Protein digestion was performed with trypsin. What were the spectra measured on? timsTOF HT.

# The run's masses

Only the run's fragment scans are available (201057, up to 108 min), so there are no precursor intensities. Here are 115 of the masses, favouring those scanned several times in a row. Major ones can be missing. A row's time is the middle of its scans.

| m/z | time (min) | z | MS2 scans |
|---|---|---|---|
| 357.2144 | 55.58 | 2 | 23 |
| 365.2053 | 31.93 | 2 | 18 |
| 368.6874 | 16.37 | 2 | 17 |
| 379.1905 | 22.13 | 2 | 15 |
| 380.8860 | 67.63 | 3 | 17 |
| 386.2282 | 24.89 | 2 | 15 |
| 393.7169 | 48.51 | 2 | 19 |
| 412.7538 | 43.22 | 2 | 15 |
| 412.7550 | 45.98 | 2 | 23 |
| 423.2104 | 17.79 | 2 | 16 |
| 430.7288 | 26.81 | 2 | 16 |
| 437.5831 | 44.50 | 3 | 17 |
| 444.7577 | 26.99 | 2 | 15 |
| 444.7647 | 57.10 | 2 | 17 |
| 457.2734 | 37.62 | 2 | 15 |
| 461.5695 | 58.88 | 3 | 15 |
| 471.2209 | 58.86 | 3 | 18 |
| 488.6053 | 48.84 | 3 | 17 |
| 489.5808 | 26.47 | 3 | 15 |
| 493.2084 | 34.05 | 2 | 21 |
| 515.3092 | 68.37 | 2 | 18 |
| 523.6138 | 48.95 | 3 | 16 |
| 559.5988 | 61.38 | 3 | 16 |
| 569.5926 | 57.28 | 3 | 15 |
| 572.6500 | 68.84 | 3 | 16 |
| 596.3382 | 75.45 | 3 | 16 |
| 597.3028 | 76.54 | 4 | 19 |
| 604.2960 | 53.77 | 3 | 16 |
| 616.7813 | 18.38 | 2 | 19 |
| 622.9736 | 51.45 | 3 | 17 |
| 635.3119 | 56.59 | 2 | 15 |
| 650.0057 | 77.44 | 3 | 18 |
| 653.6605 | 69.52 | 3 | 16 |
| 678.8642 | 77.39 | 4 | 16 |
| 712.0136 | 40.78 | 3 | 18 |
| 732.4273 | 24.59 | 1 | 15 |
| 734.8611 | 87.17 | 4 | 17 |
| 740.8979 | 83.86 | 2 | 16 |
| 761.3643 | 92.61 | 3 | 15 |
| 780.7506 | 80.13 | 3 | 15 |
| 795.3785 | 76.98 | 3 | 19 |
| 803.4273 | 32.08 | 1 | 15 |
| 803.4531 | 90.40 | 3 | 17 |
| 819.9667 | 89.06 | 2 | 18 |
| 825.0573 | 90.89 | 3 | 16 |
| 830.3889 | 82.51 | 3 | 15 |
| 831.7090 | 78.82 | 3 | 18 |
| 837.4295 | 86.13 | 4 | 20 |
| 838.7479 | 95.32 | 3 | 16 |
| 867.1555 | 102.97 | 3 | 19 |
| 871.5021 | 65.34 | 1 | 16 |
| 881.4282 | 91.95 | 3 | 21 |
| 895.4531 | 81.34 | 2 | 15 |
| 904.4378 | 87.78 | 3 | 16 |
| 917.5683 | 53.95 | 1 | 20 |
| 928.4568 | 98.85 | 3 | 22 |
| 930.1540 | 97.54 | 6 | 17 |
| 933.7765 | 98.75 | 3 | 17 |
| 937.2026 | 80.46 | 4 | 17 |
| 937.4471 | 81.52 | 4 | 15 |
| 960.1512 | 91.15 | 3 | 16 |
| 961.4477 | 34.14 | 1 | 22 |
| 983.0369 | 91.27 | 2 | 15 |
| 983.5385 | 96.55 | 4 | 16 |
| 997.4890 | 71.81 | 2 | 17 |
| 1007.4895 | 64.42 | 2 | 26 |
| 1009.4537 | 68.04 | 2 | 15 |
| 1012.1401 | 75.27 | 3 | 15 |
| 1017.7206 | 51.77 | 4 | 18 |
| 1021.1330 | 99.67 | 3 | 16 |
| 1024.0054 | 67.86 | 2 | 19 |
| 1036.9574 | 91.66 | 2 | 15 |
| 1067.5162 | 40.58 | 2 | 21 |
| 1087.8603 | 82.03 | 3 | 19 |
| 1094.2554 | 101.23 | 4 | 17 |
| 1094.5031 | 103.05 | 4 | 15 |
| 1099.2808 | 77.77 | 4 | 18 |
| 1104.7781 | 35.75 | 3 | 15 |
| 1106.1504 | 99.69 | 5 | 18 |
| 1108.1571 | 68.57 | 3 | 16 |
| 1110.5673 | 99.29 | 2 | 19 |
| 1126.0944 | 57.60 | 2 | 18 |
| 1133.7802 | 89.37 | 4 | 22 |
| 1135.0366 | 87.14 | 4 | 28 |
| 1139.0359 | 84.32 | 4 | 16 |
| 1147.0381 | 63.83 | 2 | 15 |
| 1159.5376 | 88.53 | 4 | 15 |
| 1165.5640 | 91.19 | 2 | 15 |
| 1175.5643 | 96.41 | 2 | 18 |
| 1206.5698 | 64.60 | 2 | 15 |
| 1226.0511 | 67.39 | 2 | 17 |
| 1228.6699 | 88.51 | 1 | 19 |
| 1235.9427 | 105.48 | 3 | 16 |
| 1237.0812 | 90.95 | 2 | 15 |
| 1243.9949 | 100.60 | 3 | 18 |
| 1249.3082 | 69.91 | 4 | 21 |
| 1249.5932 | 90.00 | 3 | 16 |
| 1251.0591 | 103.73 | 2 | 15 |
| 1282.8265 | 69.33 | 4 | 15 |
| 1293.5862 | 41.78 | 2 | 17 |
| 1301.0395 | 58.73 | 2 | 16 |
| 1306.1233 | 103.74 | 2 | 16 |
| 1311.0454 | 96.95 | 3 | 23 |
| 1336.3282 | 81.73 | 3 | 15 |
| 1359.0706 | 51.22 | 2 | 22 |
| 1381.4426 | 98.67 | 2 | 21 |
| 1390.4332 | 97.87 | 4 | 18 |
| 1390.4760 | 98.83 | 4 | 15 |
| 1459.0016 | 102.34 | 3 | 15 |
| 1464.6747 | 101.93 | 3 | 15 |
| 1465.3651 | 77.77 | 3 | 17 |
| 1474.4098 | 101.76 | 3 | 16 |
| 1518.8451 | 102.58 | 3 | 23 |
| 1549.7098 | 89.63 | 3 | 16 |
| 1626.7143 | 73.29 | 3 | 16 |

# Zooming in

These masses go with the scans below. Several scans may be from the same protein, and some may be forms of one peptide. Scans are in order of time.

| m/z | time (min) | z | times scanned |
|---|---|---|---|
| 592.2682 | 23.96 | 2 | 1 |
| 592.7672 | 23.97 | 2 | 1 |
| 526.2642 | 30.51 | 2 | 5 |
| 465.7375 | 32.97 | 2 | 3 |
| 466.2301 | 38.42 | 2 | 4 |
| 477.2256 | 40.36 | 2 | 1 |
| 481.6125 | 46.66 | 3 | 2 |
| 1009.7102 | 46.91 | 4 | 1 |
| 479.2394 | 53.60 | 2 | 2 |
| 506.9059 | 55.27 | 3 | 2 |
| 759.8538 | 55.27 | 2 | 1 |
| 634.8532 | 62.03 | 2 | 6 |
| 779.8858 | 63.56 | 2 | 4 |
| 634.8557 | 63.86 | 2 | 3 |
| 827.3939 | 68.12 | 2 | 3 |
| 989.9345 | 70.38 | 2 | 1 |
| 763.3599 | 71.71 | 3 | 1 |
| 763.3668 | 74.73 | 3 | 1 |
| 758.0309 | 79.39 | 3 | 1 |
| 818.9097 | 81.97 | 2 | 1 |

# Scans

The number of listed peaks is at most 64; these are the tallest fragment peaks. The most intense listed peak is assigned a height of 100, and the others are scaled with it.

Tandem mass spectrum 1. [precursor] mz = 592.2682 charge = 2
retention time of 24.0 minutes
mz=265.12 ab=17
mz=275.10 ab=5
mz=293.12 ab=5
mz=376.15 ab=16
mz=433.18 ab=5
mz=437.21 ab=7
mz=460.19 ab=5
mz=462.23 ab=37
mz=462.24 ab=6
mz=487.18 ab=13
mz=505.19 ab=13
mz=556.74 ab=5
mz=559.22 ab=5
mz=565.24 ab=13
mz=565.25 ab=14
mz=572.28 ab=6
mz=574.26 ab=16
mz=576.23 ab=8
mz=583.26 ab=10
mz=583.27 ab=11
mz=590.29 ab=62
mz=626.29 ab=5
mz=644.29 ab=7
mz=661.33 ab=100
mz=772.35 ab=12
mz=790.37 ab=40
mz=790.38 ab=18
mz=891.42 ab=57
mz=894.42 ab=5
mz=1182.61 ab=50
Fragment ions:
* 462.23 = y4
* 590.29 = y5 +Q
* 661.33 = y6 +A
* 790.37 = y7 +E
* 891.42 = y8 +T
* 293.12 = b2 +EY
* 572.28 = y5-H2O
* 644.29 = y6-NH3
* 772.35 = y7-H2O
* 437.21 = y8-H2O++
* 275.10 = b2-H2O
* 376.15 = b3-H2O
* 505.19 = b4-H2O
* 576.23 = b5-H2O
* 265.12 = a2
* 583.26 = prec-H2O++
Best candidate: EYTEAQTDAR (almost certain)

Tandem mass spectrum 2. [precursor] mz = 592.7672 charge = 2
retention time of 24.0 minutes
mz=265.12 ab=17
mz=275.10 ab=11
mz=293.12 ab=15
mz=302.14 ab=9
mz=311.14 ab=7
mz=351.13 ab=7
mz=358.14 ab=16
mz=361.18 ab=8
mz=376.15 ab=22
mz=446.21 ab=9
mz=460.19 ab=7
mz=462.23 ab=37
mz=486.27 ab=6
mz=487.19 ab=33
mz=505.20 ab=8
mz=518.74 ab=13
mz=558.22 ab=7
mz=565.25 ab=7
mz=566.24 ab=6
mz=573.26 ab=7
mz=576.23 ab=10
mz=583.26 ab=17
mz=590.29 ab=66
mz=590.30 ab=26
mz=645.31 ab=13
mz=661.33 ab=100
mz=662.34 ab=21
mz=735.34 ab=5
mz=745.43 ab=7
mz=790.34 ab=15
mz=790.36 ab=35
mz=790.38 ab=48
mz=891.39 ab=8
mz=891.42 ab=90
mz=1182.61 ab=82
Fragment ions:
* 361.18 = y3 +DAR
* 462.23 = y4 +T
* 590.29 = y5 +Q
* 661.33 = y6 +A
* 790.36 = y7 +E
* 891.42 = y8 +T
* 446.21 = y8++
* 293.12 = b2 +EY
* 573.26 = y5-NH3
* 518.74 = y9-H2O++
* 275.10 = b2-H2O
* 376.15 = b3-H2O
* 505.20 = b4-H2O
* 576.23 = b5-H2O
* 265.12 = a2
* 583.26 = prec-H2O++
* 302.14 = internal TEA
Best candidate: EYTEAQTDAR with an M+1 precursor (almost certain)

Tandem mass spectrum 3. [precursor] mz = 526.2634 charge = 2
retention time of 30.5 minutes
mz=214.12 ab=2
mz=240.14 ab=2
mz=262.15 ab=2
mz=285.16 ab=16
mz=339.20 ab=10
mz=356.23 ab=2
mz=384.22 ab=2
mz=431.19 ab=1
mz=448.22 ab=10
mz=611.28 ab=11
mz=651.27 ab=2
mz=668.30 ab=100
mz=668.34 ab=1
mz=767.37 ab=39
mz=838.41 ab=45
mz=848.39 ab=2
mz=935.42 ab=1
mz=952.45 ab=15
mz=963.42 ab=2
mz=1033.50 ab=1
Fragment ions:
* 262.15 = y2 +SR
* 448.22 = y4 +GE
* 611.28 = y5 +Y
* 668.30 = y6 +G
* 767.37 = y7 +V
* 838.41 = y8 +A
* 952.45 = y9 +N
* 214.12 = b2 +VN
* 285.16 = b3 +A
* 384.22 = b4 +V
* 431.19 = y4-NH3
* 651.27 = y6-NH3
* 935.42 = y9-NH3
* 356.23 = a4
Best candidate: VNAVGYGESR (almost certain)

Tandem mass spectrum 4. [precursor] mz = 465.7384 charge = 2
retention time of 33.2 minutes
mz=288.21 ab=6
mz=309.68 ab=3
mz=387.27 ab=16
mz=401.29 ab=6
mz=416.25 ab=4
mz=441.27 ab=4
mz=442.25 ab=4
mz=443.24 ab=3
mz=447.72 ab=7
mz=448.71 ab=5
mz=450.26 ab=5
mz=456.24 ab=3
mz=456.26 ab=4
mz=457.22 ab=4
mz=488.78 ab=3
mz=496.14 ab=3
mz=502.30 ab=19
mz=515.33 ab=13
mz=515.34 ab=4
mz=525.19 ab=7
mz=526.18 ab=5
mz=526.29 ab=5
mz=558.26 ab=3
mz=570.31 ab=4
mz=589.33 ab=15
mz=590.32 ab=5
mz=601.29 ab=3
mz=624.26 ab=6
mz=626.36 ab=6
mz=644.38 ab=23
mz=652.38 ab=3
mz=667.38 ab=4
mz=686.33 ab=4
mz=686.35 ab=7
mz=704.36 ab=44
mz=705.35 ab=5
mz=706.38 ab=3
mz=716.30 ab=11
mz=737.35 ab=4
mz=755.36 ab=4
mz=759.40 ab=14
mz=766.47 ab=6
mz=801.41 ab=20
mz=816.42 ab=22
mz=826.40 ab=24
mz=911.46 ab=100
Fragment ions:
* 288.21 = y2 +IR
* 401.29 = y3 +I
* 515.33 = y4 +N
* 644.38 = y5 +E
* 759.40 = y6 +D
* 816.42 = y7 +G
* 626.36 = y5-H2O
* 457.22 = prec-NH3++
Best candidate: NGDENIIR (almost certain)
From: Major capsid protein (S3_011, A0A3S8G5Y1, Pseudomonas phage vB_PaeS_SCUT-S3)

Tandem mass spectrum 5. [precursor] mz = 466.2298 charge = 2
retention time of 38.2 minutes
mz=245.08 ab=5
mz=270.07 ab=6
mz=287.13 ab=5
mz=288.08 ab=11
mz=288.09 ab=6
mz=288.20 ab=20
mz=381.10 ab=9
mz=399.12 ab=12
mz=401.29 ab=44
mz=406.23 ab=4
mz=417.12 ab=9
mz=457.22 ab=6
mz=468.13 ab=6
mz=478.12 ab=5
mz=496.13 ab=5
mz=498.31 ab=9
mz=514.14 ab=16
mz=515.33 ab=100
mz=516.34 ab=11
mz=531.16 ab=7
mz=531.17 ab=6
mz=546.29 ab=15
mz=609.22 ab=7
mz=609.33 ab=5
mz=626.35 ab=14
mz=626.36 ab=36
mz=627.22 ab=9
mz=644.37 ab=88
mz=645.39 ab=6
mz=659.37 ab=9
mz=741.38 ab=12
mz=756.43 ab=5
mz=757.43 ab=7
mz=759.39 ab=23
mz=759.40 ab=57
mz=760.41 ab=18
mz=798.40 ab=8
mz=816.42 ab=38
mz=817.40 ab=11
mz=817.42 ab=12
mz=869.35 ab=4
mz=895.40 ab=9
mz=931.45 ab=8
Relative to scan 4, this peptide measures about 0.98 Da heavier. The peaks in common include that scan's y2, y3, y4, y5, y6 and y7.
Fragment ions:
* 288.20 = y2 +IR
* 401.29 = y3 +I
* 515.33 = y4 +N
* 644.37 = y5 +E
* 759.40 = y6 +D
* 816.42 = y7 +G
* 288.08 = b3 +N(deam)GD
* 417.12 = b4 +E
* 531.17 = b5 +N
* 498.31 = y4-NH3
* 626.36 = y5-H2O
* 741.38 = y6-H2O
* 798.40 = y7-H2O
* 270.07 = b3-H2O
* 399.12 = b4-H2O
* 514.14 = b5-NH3
* 627.22 = b6-NH3
* 457.22 = prec-H2O++
* 931.45 = prec
* 245.08 = internal DE
Best candidate: N(deam)GDENIIR (almost certain)
From: Major capsid protein (S3_011, A0A3S8G5Y1, Pseudomonas phage vB_PaeS_SCUT-S3)

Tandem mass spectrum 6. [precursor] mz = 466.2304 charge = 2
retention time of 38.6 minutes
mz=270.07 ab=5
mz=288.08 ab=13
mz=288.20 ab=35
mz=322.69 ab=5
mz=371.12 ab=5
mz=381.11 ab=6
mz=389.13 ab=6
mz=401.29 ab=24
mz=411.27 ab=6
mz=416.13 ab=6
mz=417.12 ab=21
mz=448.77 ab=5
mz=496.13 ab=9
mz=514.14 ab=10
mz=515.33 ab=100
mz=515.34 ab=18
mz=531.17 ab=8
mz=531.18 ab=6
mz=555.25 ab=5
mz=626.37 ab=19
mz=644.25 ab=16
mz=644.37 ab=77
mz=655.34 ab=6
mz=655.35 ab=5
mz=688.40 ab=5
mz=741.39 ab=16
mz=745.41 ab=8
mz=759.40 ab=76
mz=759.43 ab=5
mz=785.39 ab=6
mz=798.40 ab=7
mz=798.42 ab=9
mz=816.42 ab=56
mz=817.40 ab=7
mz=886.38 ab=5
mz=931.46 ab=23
Same precursor as scan 5 and at about the same time. The peaks in common include scan 5's b4, b5, y2, y3, y4, y5, y6 and y7.
Fragment ions:
* 288.20 = y2 +IR
* 401.29 = y3 +I
* 515.33 = y4 +N
* 644.37 = y5 +E
* 322.69 = y5++
* 759.40 = y6 +D
* 816.42 = y7 +G
* 288.08 = b3 +N(deam)GD
* 417.12 = b4 +E
* 531.17 = b5 +N
* 644.25 = b6 +I
* 626.37 = y5-H2O
* 741.39 = y6-H2O
* 798.40 = y7-H2O
* 270.07 = b3-H2O
* 514.14 = b5-NH3
Best candidate: N(deam)GDENIIR (almost certain)
From: Major capsid protein (S3_011, A0A3S8G5Y1, Pseudomonas phage vB_PaeS_SCUT-S3)

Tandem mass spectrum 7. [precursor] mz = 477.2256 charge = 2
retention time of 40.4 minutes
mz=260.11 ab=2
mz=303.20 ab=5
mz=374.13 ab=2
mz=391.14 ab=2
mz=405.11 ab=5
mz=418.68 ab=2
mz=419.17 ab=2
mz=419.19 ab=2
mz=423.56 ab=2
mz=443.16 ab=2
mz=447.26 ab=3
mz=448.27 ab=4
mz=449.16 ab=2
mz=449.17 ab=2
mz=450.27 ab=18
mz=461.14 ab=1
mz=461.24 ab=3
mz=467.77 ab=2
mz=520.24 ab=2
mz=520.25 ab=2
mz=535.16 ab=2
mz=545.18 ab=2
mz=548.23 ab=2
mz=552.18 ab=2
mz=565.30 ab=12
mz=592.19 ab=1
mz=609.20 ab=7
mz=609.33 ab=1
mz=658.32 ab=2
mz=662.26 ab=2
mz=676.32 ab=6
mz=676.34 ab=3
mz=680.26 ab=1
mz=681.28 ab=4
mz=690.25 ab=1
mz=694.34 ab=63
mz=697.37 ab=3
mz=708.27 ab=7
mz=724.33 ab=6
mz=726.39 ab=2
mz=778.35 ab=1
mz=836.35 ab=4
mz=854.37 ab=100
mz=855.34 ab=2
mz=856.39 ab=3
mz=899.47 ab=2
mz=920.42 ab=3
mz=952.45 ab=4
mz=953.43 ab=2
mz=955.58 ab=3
Fragment ions:
* 303.20 = y3 +GVK
* 450.27 = y4 +F
* 565.30 = y5 +D
* 694.34 = y6 +E
* 854.37 = y7 +C(cam)
* 260.11 = b2 +VC(cam)
* 708.27 = b6
* 676.32 = y6-H2O
* 836.35 = y7-H2O
* 418.68 = y7-H2O++
* 419.17 = y7-NH3++
* 690.25 = b6-H2O
* 405.11 = internal C(cam)ED
* 449.17 = internal EDFG
* 552.18 = internal C(cam)EDF
Best candidate: VC(cam)EDFGVK (almost certain)

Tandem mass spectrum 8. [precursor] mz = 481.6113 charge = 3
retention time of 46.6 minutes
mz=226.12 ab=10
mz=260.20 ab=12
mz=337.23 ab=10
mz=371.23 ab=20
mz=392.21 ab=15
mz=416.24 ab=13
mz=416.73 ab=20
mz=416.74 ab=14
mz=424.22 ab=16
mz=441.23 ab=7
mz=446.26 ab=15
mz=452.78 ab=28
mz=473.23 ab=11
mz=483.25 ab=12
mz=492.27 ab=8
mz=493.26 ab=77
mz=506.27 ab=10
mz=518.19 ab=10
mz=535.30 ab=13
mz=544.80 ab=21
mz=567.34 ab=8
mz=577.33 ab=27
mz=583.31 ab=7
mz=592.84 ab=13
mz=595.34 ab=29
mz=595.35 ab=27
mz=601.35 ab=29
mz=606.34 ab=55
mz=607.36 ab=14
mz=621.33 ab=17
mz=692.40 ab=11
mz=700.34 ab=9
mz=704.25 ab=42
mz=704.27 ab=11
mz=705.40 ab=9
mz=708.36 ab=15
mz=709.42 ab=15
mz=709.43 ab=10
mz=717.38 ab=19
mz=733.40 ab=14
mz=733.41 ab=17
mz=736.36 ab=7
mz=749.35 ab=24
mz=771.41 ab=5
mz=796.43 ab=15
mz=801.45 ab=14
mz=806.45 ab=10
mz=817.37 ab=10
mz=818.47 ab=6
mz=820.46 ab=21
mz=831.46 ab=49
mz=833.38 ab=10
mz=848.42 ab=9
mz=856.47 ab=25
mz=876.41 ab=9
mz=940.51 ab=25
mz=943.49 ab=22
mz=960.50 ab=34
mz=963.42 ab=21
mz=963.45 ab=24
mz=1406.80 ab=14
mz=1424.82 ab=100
Fragment ions:
* 392.21 = y4
* 493.26 = y5 +T
* 606.34 = y6 +L
* 831.46 = y8 +PQ
* 416.24 = y8++
* 960.50 = y9 +E
* 544.80 = y10++ +K
* 601.35 = y11++ +L
* 709.42 = b6
* 717.38 = y7-NH3
* 592.84 = y11-NH3++
* 337.23 = b3-H2O
* 595.35 = b5-NH3
* 692.40 = b6-NH3
* 820.46 = b7-NH3
* 371.23 = internal LKE
* 483.25 = internal KEPQ
Best candidate: QLLKEPQLTSSAK (almost certain)

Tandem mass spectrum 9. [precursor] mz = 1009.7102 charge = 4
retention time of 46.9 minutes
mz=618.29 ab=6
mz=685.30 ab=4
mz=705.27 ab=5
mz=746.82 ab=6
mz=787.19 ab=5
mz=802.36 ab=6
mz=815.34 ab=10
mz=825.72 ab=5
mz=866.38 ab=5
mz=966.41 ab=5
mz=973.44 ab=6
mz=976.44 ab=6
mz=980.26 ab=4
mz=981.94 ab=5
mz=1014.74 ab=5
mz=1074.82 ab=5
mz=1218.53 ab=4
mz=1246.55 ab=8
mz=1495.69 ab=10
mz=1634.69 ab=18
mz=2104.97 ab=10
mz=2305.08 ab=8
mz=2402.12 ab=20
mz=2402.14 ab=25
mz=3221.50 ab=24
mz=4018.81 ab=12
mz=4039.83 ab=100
Fragment ions: none
Best candidate: no reliable match

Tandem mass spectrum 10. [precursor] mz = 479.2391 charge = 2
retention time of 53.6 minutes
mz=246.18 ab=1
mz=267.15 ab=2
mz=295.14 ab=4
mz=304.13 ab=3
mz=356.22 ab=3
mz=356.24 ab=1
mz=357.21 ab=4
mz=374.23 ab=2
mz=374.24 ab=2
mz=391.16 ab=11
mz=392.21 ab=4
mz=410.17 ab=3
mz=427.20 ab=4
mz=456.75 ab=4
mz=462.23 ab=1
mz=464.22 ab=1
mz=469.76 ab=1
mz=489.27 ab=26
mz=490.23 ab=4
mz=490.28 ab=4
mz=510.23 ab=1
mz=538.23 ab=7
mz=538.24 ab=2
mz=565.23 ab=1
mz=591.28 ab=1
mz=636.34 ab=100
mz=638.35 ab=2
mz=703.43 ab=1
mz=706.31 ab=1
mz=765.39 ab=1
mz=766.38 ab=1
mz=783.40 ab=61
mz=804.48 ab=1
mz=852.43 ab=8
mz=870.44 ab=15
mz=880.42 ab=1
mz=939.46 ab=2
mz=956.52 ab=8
Fragment ions:
* 246.18 = y2 +VK
* 374.24 = y3 +Q
* 489.27 = y4 +D
* 636.34 = y5 +F
* 783.40 = y6 +F
* 392.21 = y6++
* 870.44 = y7 +S
* 357.21 = y3-NH3
* 765.39 = y6-H2O
* 766.38 = y6-NH3
* 852.43 = y7-H2O
* 304.13 = b3-H2O
* 267.15 = internal FF-CO
* 295.14 = internal FF
* 391.16 = internal FDQ
* 410.17 = internal FFD
* 538.23 = internal FFDQ
Best candidate: SSFFDQVK (almost certain)

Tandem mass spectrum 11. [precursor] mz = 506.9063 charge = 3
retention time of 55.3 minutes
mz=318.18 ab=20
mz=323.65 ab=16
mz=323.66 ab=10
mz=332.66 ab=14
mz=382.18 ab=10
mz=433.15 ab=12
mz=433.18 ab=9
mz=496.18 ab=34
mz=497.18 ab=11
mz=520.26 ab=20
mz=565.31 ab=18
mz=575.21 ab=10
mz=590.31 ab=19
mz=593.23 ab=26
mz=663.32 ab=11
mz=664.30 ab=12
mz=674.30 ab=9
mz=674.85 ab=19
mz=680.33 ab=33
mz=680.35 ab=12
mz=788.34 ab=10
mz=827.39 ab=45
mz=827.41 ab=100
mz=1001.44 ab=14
Fragment ions:
* 565.31 = y4
* 680.33 = y5 +D
* 827.41 = y6 +F
* 496.18 = b4
* 593.23 = b5 +P
* 663.32 = y5-NH3
* 575.21 = b5-H2O
* 674.30 = b6-H2O
Best candidate: EHDNPVFDYVQR (highly likely)

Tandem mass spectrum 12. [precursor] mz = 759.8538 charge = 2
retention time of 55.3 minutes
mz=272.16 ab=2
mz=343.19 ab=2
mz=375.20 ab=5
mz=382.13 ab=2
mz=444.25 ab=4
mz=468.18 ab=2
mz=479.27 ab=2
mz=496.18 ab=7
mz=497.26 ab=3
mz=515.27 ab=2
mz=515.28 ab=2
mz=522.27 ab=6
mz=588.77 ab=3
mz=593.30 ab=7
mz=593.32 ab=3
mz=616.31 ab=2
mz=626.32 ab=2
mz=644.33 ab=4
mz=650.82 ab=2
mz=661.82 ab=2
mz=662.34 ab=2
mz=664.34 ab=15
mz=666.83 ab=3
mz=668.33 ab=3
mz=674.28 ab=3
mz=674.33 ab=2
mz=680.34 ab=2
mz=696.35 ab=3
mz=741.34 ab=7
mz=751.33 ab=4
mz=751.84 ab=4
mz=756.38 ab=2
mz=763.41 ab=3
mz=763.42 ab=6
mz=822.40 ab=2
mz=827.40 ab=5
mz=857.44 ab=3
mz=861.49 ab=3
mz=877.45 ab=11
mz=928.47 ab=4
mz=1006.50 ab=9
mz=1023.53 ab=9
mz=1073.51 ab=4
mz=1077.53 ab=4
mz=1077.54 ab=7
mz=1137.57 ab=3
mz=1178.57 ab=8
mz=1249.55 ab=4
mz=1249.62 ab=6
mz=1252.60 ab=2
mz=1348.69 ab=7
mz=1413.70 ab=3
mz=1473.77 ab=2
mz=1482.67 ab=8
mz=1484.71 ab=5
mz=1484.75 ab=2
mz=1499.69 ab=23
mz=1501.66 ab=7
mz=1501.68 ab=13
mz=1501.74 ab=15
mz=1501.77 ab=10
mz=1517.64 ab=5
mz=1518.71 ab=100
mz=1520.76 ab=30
Same neutral mass as scan 11, at another charge and at about the same time. Shared peaks include scan 11's b4, y5 and y6.
Fragment ions:
* 680.34 = y5
* 827.40 = y6 +F
* 1023.53 = y8 +PV
* 1137.57 = y9 +N
* 1252.60 = y10 +D
* 382.13 = b3 +EHD
* 496.18 = b4 +N
* 1006.50 = y8-NH3
* 674.28 = b6-H2O
* 468.18 = a4
* 751.33 = prec-NH3++
* 751.84 = prec-NH3++ iso1
Best candidate: EHDNPVFDYVQR (highly likely)

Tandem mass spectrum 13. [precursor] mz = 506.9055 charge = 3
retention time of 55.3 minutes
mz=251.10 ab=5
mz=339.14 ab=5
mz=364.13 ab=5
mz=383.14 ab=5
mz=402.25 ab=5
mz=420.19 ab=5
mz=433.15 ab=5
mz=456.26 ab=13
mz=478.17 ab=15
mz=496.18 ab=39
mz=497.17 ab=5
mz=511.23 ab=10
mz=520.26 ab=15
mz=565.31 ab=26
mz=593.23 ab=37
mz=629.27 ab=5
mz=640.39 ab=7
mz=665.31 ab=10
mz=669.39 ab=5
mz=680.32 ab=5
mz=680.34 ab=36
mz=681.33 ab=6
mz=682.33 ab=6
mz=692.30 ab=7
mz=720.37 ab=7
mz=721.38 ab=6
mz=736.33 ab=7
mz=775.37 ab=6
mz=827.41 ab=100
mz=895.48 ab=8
The same neutral mass as scan 12, in a different charge state and at about the same time. Shared peaks include that scan's b4, y5 and y6.
Fragment ions:
* 402.25 = y3 +VQR
* 565.31 = y4 +Y
* 680.34 = y5 +D
* 827.41 = y6 +F
* 496.18 = b4
* 593.23 = b5 +P
* 692.30 = b6 +V
* 420.19 = b7++ +F
* 364.13 = b3-H2O
* 478.17 = b4-H2O
Best candidate: EHDNPVFDYVQR (almost certain)

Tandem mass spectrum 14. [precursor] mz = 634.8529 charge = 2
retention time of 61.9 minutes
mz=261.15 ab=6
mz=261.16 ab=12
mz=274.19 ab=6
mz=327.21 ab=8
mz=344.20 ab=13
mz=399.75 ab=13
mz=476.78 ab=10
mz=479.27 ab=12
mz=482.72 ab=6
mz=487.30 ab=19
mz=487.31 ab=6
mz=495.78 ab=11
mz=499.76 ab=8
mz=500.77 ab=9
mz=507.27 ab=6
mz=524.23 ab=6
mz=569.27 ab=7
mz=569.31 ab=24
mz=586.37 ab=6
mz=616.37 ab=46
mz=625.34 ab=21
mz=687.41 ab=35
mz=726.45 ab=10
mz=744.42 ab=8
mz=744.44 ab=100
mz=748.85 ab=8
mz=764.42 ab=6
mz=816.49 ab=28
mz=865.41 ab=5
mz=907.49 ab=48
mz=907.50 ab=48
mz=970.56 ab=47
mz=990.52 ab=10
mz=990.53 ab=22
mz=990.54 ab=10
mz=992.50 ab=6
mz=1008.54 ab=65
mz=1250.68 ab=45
Fragment ions:
* 274.19 = y2 +VR
* 487.30 = y4 +NV
* 586.37 = y5 +V
* 687.41 = y6 +T
* 744.44 = y7 +G
* 907.50 = y8 +Y
* 1008.54 = y9 +T
* 261.16 = b2 +LF
* 990.54 = y9-H2O
* 569.31 = y10-H2O++
* 344.20 = b3-H2O
Best candidate: LFTYGTVNVVR (almost certain)
From: Major capsid protein (S3_011, A0A3S8G5Y1, Pseudomonas phage vB_PaeS_SCUT-S3)

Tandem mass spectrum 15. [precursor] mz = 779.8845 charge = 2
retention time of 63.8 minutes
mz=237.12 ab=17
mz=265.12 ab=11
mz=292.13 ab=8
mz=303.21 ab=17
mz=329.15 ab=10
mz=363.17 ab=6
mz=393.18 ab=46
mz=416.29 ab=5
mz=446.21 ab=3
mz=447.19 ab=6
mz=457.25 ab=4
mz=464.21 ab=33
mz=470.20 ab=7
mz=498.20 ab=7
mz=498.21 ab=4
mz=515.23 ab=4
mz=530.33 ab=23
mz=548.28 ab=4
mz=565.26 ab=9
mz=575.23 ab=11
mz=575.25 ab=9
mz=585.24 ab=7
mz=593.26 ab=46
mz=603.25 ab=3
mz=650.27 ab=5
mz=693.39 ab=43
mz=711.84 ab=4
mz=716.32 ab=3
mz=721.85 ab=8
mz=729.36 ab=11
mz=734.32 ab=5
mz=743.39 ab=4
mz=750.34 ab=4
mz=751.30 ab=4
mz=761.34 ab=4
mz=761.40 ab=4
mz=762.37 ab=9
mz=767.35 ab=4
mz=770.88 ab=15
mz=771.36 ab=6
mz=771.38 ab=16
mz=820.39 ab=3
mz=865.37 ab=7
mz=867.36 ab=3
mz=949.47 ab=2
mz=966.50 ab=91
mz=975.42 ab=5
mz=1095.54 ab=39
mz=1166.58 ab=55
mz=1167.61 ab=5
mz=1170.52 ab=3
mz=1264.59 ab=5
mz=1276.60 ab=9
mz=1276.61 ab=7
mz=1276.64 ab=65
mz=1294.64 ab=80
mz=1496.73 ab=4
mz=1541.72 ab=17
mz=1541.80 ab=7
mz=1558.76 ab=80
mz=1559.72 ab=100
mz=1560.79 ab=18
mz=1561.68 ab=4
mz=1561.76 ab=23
Fragment ions: none
Best candidate: no reliable match

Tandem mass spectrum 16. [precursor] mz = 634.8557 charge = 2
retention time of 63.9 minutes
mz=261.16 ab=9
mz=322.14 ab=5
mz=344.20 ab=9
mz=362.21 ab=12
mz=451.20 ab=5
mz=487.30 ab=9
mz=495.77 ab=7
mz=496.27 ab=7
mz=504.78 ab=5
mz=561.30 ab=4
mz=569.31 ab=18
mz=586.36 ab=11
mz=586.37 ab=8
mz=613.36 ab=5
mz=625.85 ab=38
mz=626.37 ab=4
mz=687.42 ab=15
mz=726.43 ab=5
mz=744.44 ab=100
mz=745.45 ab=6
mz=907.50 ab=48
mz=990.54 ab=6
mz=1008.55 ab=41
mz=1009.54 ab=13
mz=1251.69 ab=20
Same precursor as scan 14, but 2 min later. Recurring here: scan 14's b2, y4, y5, y6, y7, y8 and y9.
Fragment ions:
* 487.30 = y4
* 586.37 = y5 +V
* 687.42 = y6 +T
* 744.44 = y7 +G
* 907.50 = y8 +Y
* 1008.55 = y9 +T
* 504.78 = y9++
* 261.16 = b2 +LF
* 362.21 = b3 +T
* 726.43 = y7-H2O
* 990.54 = y9-H2O
* 495.77 = y9-H2O++
* 496.27 = y9-NH3++
* 569.31 = y10-H2O++
* 344.20 = b3-H2O
* 625.85 = prec-H2O++
* 322.14 = internal TYG
Best candidate: LFTYGTVNVVR (almost certain)
From: Major capsid protein (S3_011, A0A3S8G5Y1, Pseudomonas phage vB_PaeS_SCUT-S3)

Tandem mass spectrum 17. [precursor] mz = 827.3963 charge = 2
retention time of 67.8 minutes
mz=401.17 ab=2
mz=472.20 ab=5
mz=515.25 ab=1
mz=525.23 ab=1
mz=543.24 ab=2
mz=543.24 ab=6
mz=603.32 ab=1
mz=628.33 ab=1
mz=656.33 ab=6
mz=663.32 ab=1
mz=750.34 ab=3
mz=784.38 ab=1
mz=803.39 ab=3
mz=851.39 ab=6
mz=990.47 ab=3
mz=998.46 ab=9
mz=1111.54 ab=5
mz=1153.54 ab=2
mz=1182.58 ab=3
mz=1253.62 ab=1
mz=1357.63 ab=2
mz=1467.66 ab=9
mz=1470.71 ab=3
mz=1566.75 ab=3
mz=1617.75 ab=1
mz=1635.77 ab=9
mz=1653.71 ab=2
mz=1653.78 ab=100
Fragment ions:
* 663.32 = y5
* 750.34 = y6 +S
* 851.39 = y7 +T
* 998.46 = y8 +F
* 1111.54 = y9 +L
* 1182.58 = y10 +A
* 1253.62 = y11 +A
* 1566.75 = y14 +PTD
* 401.17 = b4
* 472.20 = b5 +A
* 543.24 = b6 +A
* 656.33 = b7 +L
* 803.39 = b8 +F
* 525.23 = b6-H2O
* 515.25 = a6
* 628.33 = a7
* 1653.78 = prec
Best candidate: SPTDAALFTSTNWDK (almost certain)
From: Major capsid protein (S3_011, A0A3S8G5Y1, Pseudomonas phage vB_PaeS_SCUT-S3)

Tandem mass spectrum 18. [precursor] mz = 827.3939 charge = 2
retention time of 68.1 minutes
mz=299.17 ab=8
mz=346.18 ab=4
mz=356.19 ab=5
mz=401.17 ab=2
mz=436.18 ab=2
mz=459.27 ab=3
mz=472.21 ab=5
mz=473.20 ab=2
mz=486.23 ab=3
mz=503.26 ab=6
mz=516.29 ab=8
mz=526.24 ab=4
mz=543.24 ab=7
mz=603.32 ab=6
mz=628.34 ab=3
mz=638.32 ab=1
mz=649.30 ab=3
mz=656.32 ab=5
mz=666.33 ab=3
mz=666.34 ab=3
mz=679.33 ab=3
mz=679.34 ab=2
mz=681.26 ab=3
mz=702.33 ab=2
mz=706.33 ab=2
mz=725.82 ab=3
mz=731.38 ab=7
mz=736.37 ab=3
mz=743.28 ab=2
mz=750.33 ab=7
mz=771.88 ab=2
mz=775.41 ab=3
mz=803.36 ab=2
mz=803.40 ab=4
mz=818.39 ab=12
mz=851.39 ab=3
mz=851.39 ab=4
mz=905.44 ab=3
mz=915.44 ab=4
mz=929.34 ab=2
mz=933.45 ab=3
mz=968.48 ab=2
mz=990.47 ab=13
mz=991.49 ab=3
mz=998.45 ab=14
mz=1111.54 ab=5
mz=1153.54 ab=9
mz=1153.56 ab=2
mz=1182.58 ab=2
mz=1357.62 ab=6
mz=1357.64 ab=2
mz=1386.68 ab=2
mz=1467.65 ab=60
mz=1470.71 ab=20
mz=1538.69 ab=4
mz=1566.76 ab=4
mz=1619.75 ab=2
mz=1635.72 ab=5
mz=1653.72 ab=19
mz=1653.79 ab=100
The same precursor as scan 17 and at about the same time. The peaks in common include that scan's b7, b8, y6, y7, y8, y9, y10 and y14.
Fragment ions:
* 750.33 = y6
* 851.39 = y7 +T
* 998.45 = y8 +F
* 1111.54 = y9 +L
* 1182.58 = y10 +A
* 1566.76 = y14
* 401.17 = b4
* 472.21 = b5 +A
* 543.24 = b6 +A
* 656.32 = b7 +L
* 803.40 = b8 +F
* 991.49 = b10 +TS
* 638.32 = b7-H2O
* 818.39 = prec-H2O++
* 1653.79 = prec
Best candidate: SPTDAALFTSTNWDK (almost certain)
From: Major capsid protein (S3_011, A0A3S8G5Y1, Pseudomonas phage vB_PaeS_SCUT-S3)

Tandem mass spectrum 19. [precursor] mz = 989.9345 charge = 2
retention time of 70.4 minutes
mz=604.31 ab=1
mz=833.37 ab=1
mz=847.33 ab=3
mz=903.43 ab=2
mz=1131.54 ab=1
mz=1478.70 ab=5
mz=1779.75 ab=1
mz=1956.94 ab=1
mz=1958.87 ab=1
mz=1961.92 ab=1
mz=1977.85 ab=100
Fragment ions:
* 604.31 = y5
* 903.43 = y8 +PMA
* 1131.54 = y10 +PM
* 1779.75 = y16
* 847.33 = b8
* 1977.85 = prec
Best candidate: TPDPSSMMPMPMASQVDR with an M+1 precursor (about even)

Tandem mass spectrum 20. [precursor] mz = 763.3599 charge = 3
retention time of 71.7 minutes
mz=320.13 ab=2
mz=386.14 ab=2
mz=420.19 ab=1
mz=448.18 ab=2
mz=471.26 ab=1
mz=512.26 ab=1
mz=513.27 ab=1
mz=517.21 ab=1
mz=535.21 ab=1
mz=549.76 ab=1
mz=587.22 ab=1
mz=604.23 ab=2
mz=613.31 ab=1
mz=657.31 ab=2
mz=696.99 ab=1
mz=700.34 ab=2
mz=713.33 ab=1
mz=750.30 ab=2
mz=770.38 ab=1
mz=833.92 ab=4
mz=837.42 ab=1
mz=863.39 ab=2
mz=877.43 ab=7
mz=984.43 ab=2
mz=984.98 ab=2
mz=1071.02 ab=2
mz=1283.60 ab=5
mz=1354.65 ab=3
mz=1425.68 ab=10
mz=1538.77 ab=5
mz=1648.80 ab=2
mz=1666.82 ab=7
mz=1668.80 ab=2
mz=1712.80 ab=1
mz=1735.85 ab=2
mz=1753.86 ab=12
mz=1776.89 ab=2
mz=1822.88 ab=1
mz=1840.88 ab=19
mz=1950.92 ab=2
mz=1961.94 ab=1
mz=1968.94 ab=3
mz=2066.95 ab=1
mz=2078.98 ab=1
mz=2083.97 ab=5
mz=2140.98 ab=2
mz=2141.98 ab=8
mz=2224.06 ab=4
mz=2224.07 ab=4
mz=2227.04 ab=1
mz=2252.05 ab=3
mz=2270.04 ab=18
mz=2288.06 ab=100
Fragment ions:
* 512.26 = y4
* 613.31 = y5 +T
* 700.34 = y6 +S
* 837.42 = y7 +H
* 984.43 = y8 +M(ox)
* 1753.86 = y15
* 877.43 = y15++
* 1840.88 = y16 +S
* 1968.94 = y17 +Q
* 984.98 = y17++
* 2083.97 = y18 +D
* 2140.98 = y19 +G
* 1071.02 = y19++
* 320.13 = b3 +FGD
* 448.18 = b4 +Q
* 535.21 = b5 +S
* 2141.98 = b19
* 1735.85 = y15-H2O
* 1776.89 = y16-CH4SO
* 1822.88 = y16-H2O
* 1950.92 = y17-H2O
* 2066.95 = y18-NH3
* 517.21 = b5-H2O
* 1712.80 = b16-CH4SO
* 420.19 = a4
* 2288.06 = prec
Best candidate: FGDQSAQIAAW(ox)IM(ox)HSTPMHK (almost certain)
From: Major capsid protein (S3_011, A0A3S8G5Y1, Pseudomonas phage vB_PaeS_SCUT-S3)

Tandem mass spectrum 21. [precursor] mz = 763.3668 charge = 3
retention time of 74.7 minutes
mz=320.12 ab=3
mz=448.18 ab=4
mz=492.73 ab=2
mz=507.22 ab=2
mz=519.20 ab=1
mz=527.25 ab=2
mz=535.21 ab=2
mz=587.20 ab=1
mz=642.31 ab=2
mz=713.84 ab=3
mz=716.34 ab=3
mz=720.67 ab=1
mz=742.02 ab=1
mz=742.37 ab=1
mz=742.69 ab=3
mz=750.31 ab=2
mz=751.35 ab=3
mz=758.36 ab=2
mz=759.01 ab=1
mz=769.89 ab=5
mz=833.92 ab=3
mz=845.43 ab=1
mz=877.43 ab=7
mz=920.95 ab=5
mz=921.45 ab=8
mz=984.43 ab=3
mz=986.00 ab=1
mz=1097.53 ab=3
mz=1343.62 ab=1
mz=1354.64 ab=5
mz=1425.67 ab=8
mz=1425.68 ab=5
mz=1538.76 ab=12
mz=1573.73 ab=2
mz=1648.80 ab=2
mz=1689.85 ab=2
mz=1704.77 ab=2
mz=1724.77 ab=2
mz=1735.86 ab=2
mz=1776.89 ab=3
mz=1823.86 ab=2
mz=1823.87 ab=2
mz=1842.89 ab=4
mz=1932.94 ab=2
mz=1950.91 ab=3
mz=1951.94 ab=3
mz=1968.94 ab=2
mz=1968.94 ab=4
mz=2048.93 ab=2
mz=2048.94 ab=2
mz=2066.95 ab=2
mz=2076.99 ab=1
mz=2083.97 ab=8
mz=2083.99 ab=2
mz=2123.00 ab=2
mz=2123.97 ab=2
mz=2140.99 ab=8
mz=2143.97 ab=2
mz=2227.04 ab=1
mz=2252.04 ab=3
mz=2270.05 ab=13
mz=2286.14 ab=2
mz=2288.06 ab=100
Fragment ions: none
Best candidate: no peptide assigned

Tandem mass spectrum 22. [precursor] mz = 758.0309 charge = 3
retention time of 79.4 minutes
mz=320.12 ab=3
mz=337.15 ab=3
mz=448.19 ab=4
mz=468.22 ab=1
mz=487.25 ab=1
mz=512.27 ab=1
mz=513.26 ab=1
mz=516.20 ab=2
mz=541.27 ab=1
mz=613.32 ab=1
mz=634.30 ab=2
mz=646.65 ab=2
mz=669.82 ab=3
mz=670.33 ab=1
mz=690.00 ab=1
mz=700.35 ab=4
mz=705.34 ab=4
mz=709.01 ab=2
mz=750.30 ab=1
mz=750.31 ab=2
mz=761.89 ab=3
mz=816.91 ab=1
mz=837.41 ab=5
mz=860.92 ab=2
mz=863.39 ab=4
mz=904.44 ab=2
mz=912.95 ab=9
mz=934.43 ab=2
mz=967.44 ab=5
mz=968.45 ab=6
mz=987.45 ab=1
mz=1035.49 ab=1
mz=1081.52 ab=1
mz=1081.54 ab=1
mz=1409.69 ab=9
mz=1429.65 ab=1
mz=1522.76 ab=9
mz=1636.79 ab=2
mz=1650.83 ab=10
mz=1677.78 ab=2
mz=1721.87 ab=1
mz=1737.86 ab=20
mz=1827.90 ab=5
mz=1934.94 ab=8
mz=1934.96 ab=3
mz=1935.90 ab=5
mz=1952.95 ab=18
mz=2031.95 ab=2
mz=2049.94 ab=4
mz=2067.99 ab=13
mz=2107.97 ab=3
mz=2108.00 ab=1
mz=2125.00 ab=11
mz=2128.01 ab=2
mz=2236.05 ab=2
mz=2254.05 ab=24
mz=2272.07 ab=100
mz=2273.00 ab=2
Against scan 20, the neutral mass is about 15.99 Da lighter. Shared peaks include that scan's b3, b4, y4, y5, y6 and y7. Shifted by that mass: scan 20's y8 to 968.45, y15 to 1737.86, y17 to 1952.95, y18 to 2067.99, y19 to 2125.00.
Fragment ions:
* 512.27 = y4
* 613.32 = y5 +T
* 700.35 = y6 +S
* 837.41 = y7 +H
* 968.45 = y8 +M
* 1081.54 = y9 +I
* 541.27 = y9++
* 1737.86 = y15
* 912.95 = y16++ +S
* 1952.95 = y17 +Q
* 2067.99 = y18 +D
* 690.00 = y18+++
* 2125.00 = y19 +G
* 709.01 = y19+++
* 320.12 = b3 +FGD
* 448.19 = b4 +Q
* 860.92 = y15-NH3++
* 904.44 = y16-NH3++
* 1934.94 = y17-H2O
* 2049.94 = y18-H2O
* 2107.97 = b19-H2O
* 2272.07 = prec
Best candidate: FGDQSAQIAAW(ox)IMHSTPMHK (highly likely)
From: Major capsid protein (S3_011, A0A3S8G5Y1, Pseudomonas phage vB_PaeS_SCUT-S3)

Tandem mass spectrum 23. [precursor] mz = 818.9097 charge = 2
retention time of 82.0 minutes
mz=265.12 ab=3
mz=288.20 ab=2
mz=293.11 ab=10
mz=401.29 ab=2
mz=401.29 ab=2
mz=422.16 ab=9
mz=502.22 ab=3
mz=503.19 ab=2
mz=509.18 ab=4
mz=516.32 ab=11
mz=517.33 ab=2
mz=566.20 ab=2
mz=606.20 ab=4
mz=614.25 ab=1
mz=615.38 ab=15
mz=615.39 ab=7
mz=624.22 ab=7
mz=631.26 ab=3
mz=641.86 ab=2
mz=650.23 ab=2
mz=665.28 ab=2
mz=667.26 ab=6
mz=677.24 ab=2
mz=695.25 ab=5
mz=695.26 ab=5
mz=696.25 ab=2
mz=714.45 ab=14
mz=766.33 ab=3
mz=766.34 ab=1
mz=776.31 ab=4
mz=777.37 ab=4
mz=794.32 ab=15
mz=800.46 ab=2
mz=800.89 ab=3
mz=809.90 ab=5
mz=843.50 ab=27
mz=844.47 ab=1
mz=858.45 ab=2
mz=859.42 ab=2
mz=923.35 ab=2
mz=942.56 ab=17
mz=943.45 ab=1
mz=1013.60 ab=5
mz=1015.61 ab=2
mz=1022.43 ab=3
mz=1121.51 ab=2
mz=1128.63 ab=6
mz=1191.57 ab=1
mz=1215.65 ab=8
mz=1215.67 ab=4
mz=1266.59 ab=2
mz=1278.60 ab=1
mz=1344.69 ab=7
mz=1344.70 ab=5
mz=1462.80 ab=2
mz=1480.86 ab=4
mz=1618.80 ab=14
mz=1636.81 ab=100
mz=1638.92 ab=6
Fragment ions:
* 288.20 = y2 +LR
* 401.29 = y3 +L
* 516.32 = y4 +D
* 615.38 = y5 +V
* 714.45 = y6 +V
* 843.50 = y7 +E
* 942.56 = y8 +V
* 1013.60 = y9 +A
* 1128.63 = y10 +D
* 1215.65 = y11 +S
* 1344.70 = y12 +E
* 293.11 = b2 +YE
* 422.16 = b3 +E
* 509.18 = b4 +S
* 624.22 = b5 +D
* 695.25 = b6 +A
* 794.32 = b7 +V
* 923.35 = b8 +E
* 1022.43 = b9 +V
* 1121.51 = b10 +V
* 606.20 = b5-H2O
* 677.24 = b6-H2O
* 776.31 = b7-H2O
* 265.12 = a2
* 667.26 = a6
* 766.33 = a7
* 809.90 = prec-H2O++
* 1636.81 = prec
Best candidate: YEESDAVEVVDLLR (almost certain)

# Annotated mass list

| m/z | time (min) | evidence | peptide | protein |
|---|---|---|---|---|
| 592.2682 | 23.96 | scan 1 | EYTEAQTDAR | - |
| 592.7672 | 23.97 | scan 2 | EYTEAQTDAR with an M+1 precursor | - |
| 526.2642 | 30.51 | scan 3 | VNAVGYGESR | - |
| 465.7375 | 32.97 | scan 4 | NGDENIIR | Major capsid protein (A0A3S8G5Y1) |
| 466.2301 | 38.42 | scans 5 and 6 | N(deam)GDENIIR | Major capsid protein (A0A3S8G5Y1) |
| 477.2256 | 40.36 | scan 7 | VC(cam)EDFGVK | - |
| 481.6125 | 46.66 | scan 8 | QLLKEPQLTSSAK | - |
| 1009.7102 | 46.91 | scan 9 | not assigned | - |
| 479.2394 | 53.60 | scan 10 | SSFFDQVK | - |
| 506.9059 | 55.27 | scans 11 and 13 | EHDNPVFDYVQR | - |
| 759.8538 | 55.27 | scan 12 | EHDNPVFDYVQR | - |
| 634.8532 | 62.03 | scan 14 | LFTYGTVNVVR | Major capsid protein (A0A3S8G5Y1) |
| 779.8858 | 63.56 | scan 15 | not assigned | - |
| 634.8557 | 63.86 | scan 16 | LFTYGTVNVVR | Major capsid protein (A0A3S8G5Y1) |
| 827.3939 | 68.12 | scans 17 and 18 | SPTDAALFTSTNWDK | Major capsid protein (A0A3S8G5Y1) |
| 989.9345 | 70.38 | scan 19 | TPDPSSMMPMPMASQVDR with an M+1 precursor (uncertain) | - |
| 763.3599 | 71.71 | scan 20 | FGDQSAQIAAW(ox)IM(ox)HSTPMHK | Major capsid protein (A0A3S8G5Y1) |
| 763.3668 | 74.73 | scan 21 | not assigned | - |
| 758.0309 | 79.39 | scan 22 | FGDQSAQIAAW(ox)IMHSTPMHK | Major capsid protein (A0A3S8G5Y1) |
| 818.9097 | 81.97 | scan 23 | YEESDAVEVVDLLR | - |

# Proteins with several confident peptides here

- Scans 4, 5, 6, 14, 16, 17, 18, 20 and 22: 4 peptides of Major capsid protein (S3_011, A0A3S8G5Y1, Pseudomonas phage vB_PaeS_SCUT-S3). These scans cover residues 171-190, 202-212, 262-269 and 294-308 of its 324 residues.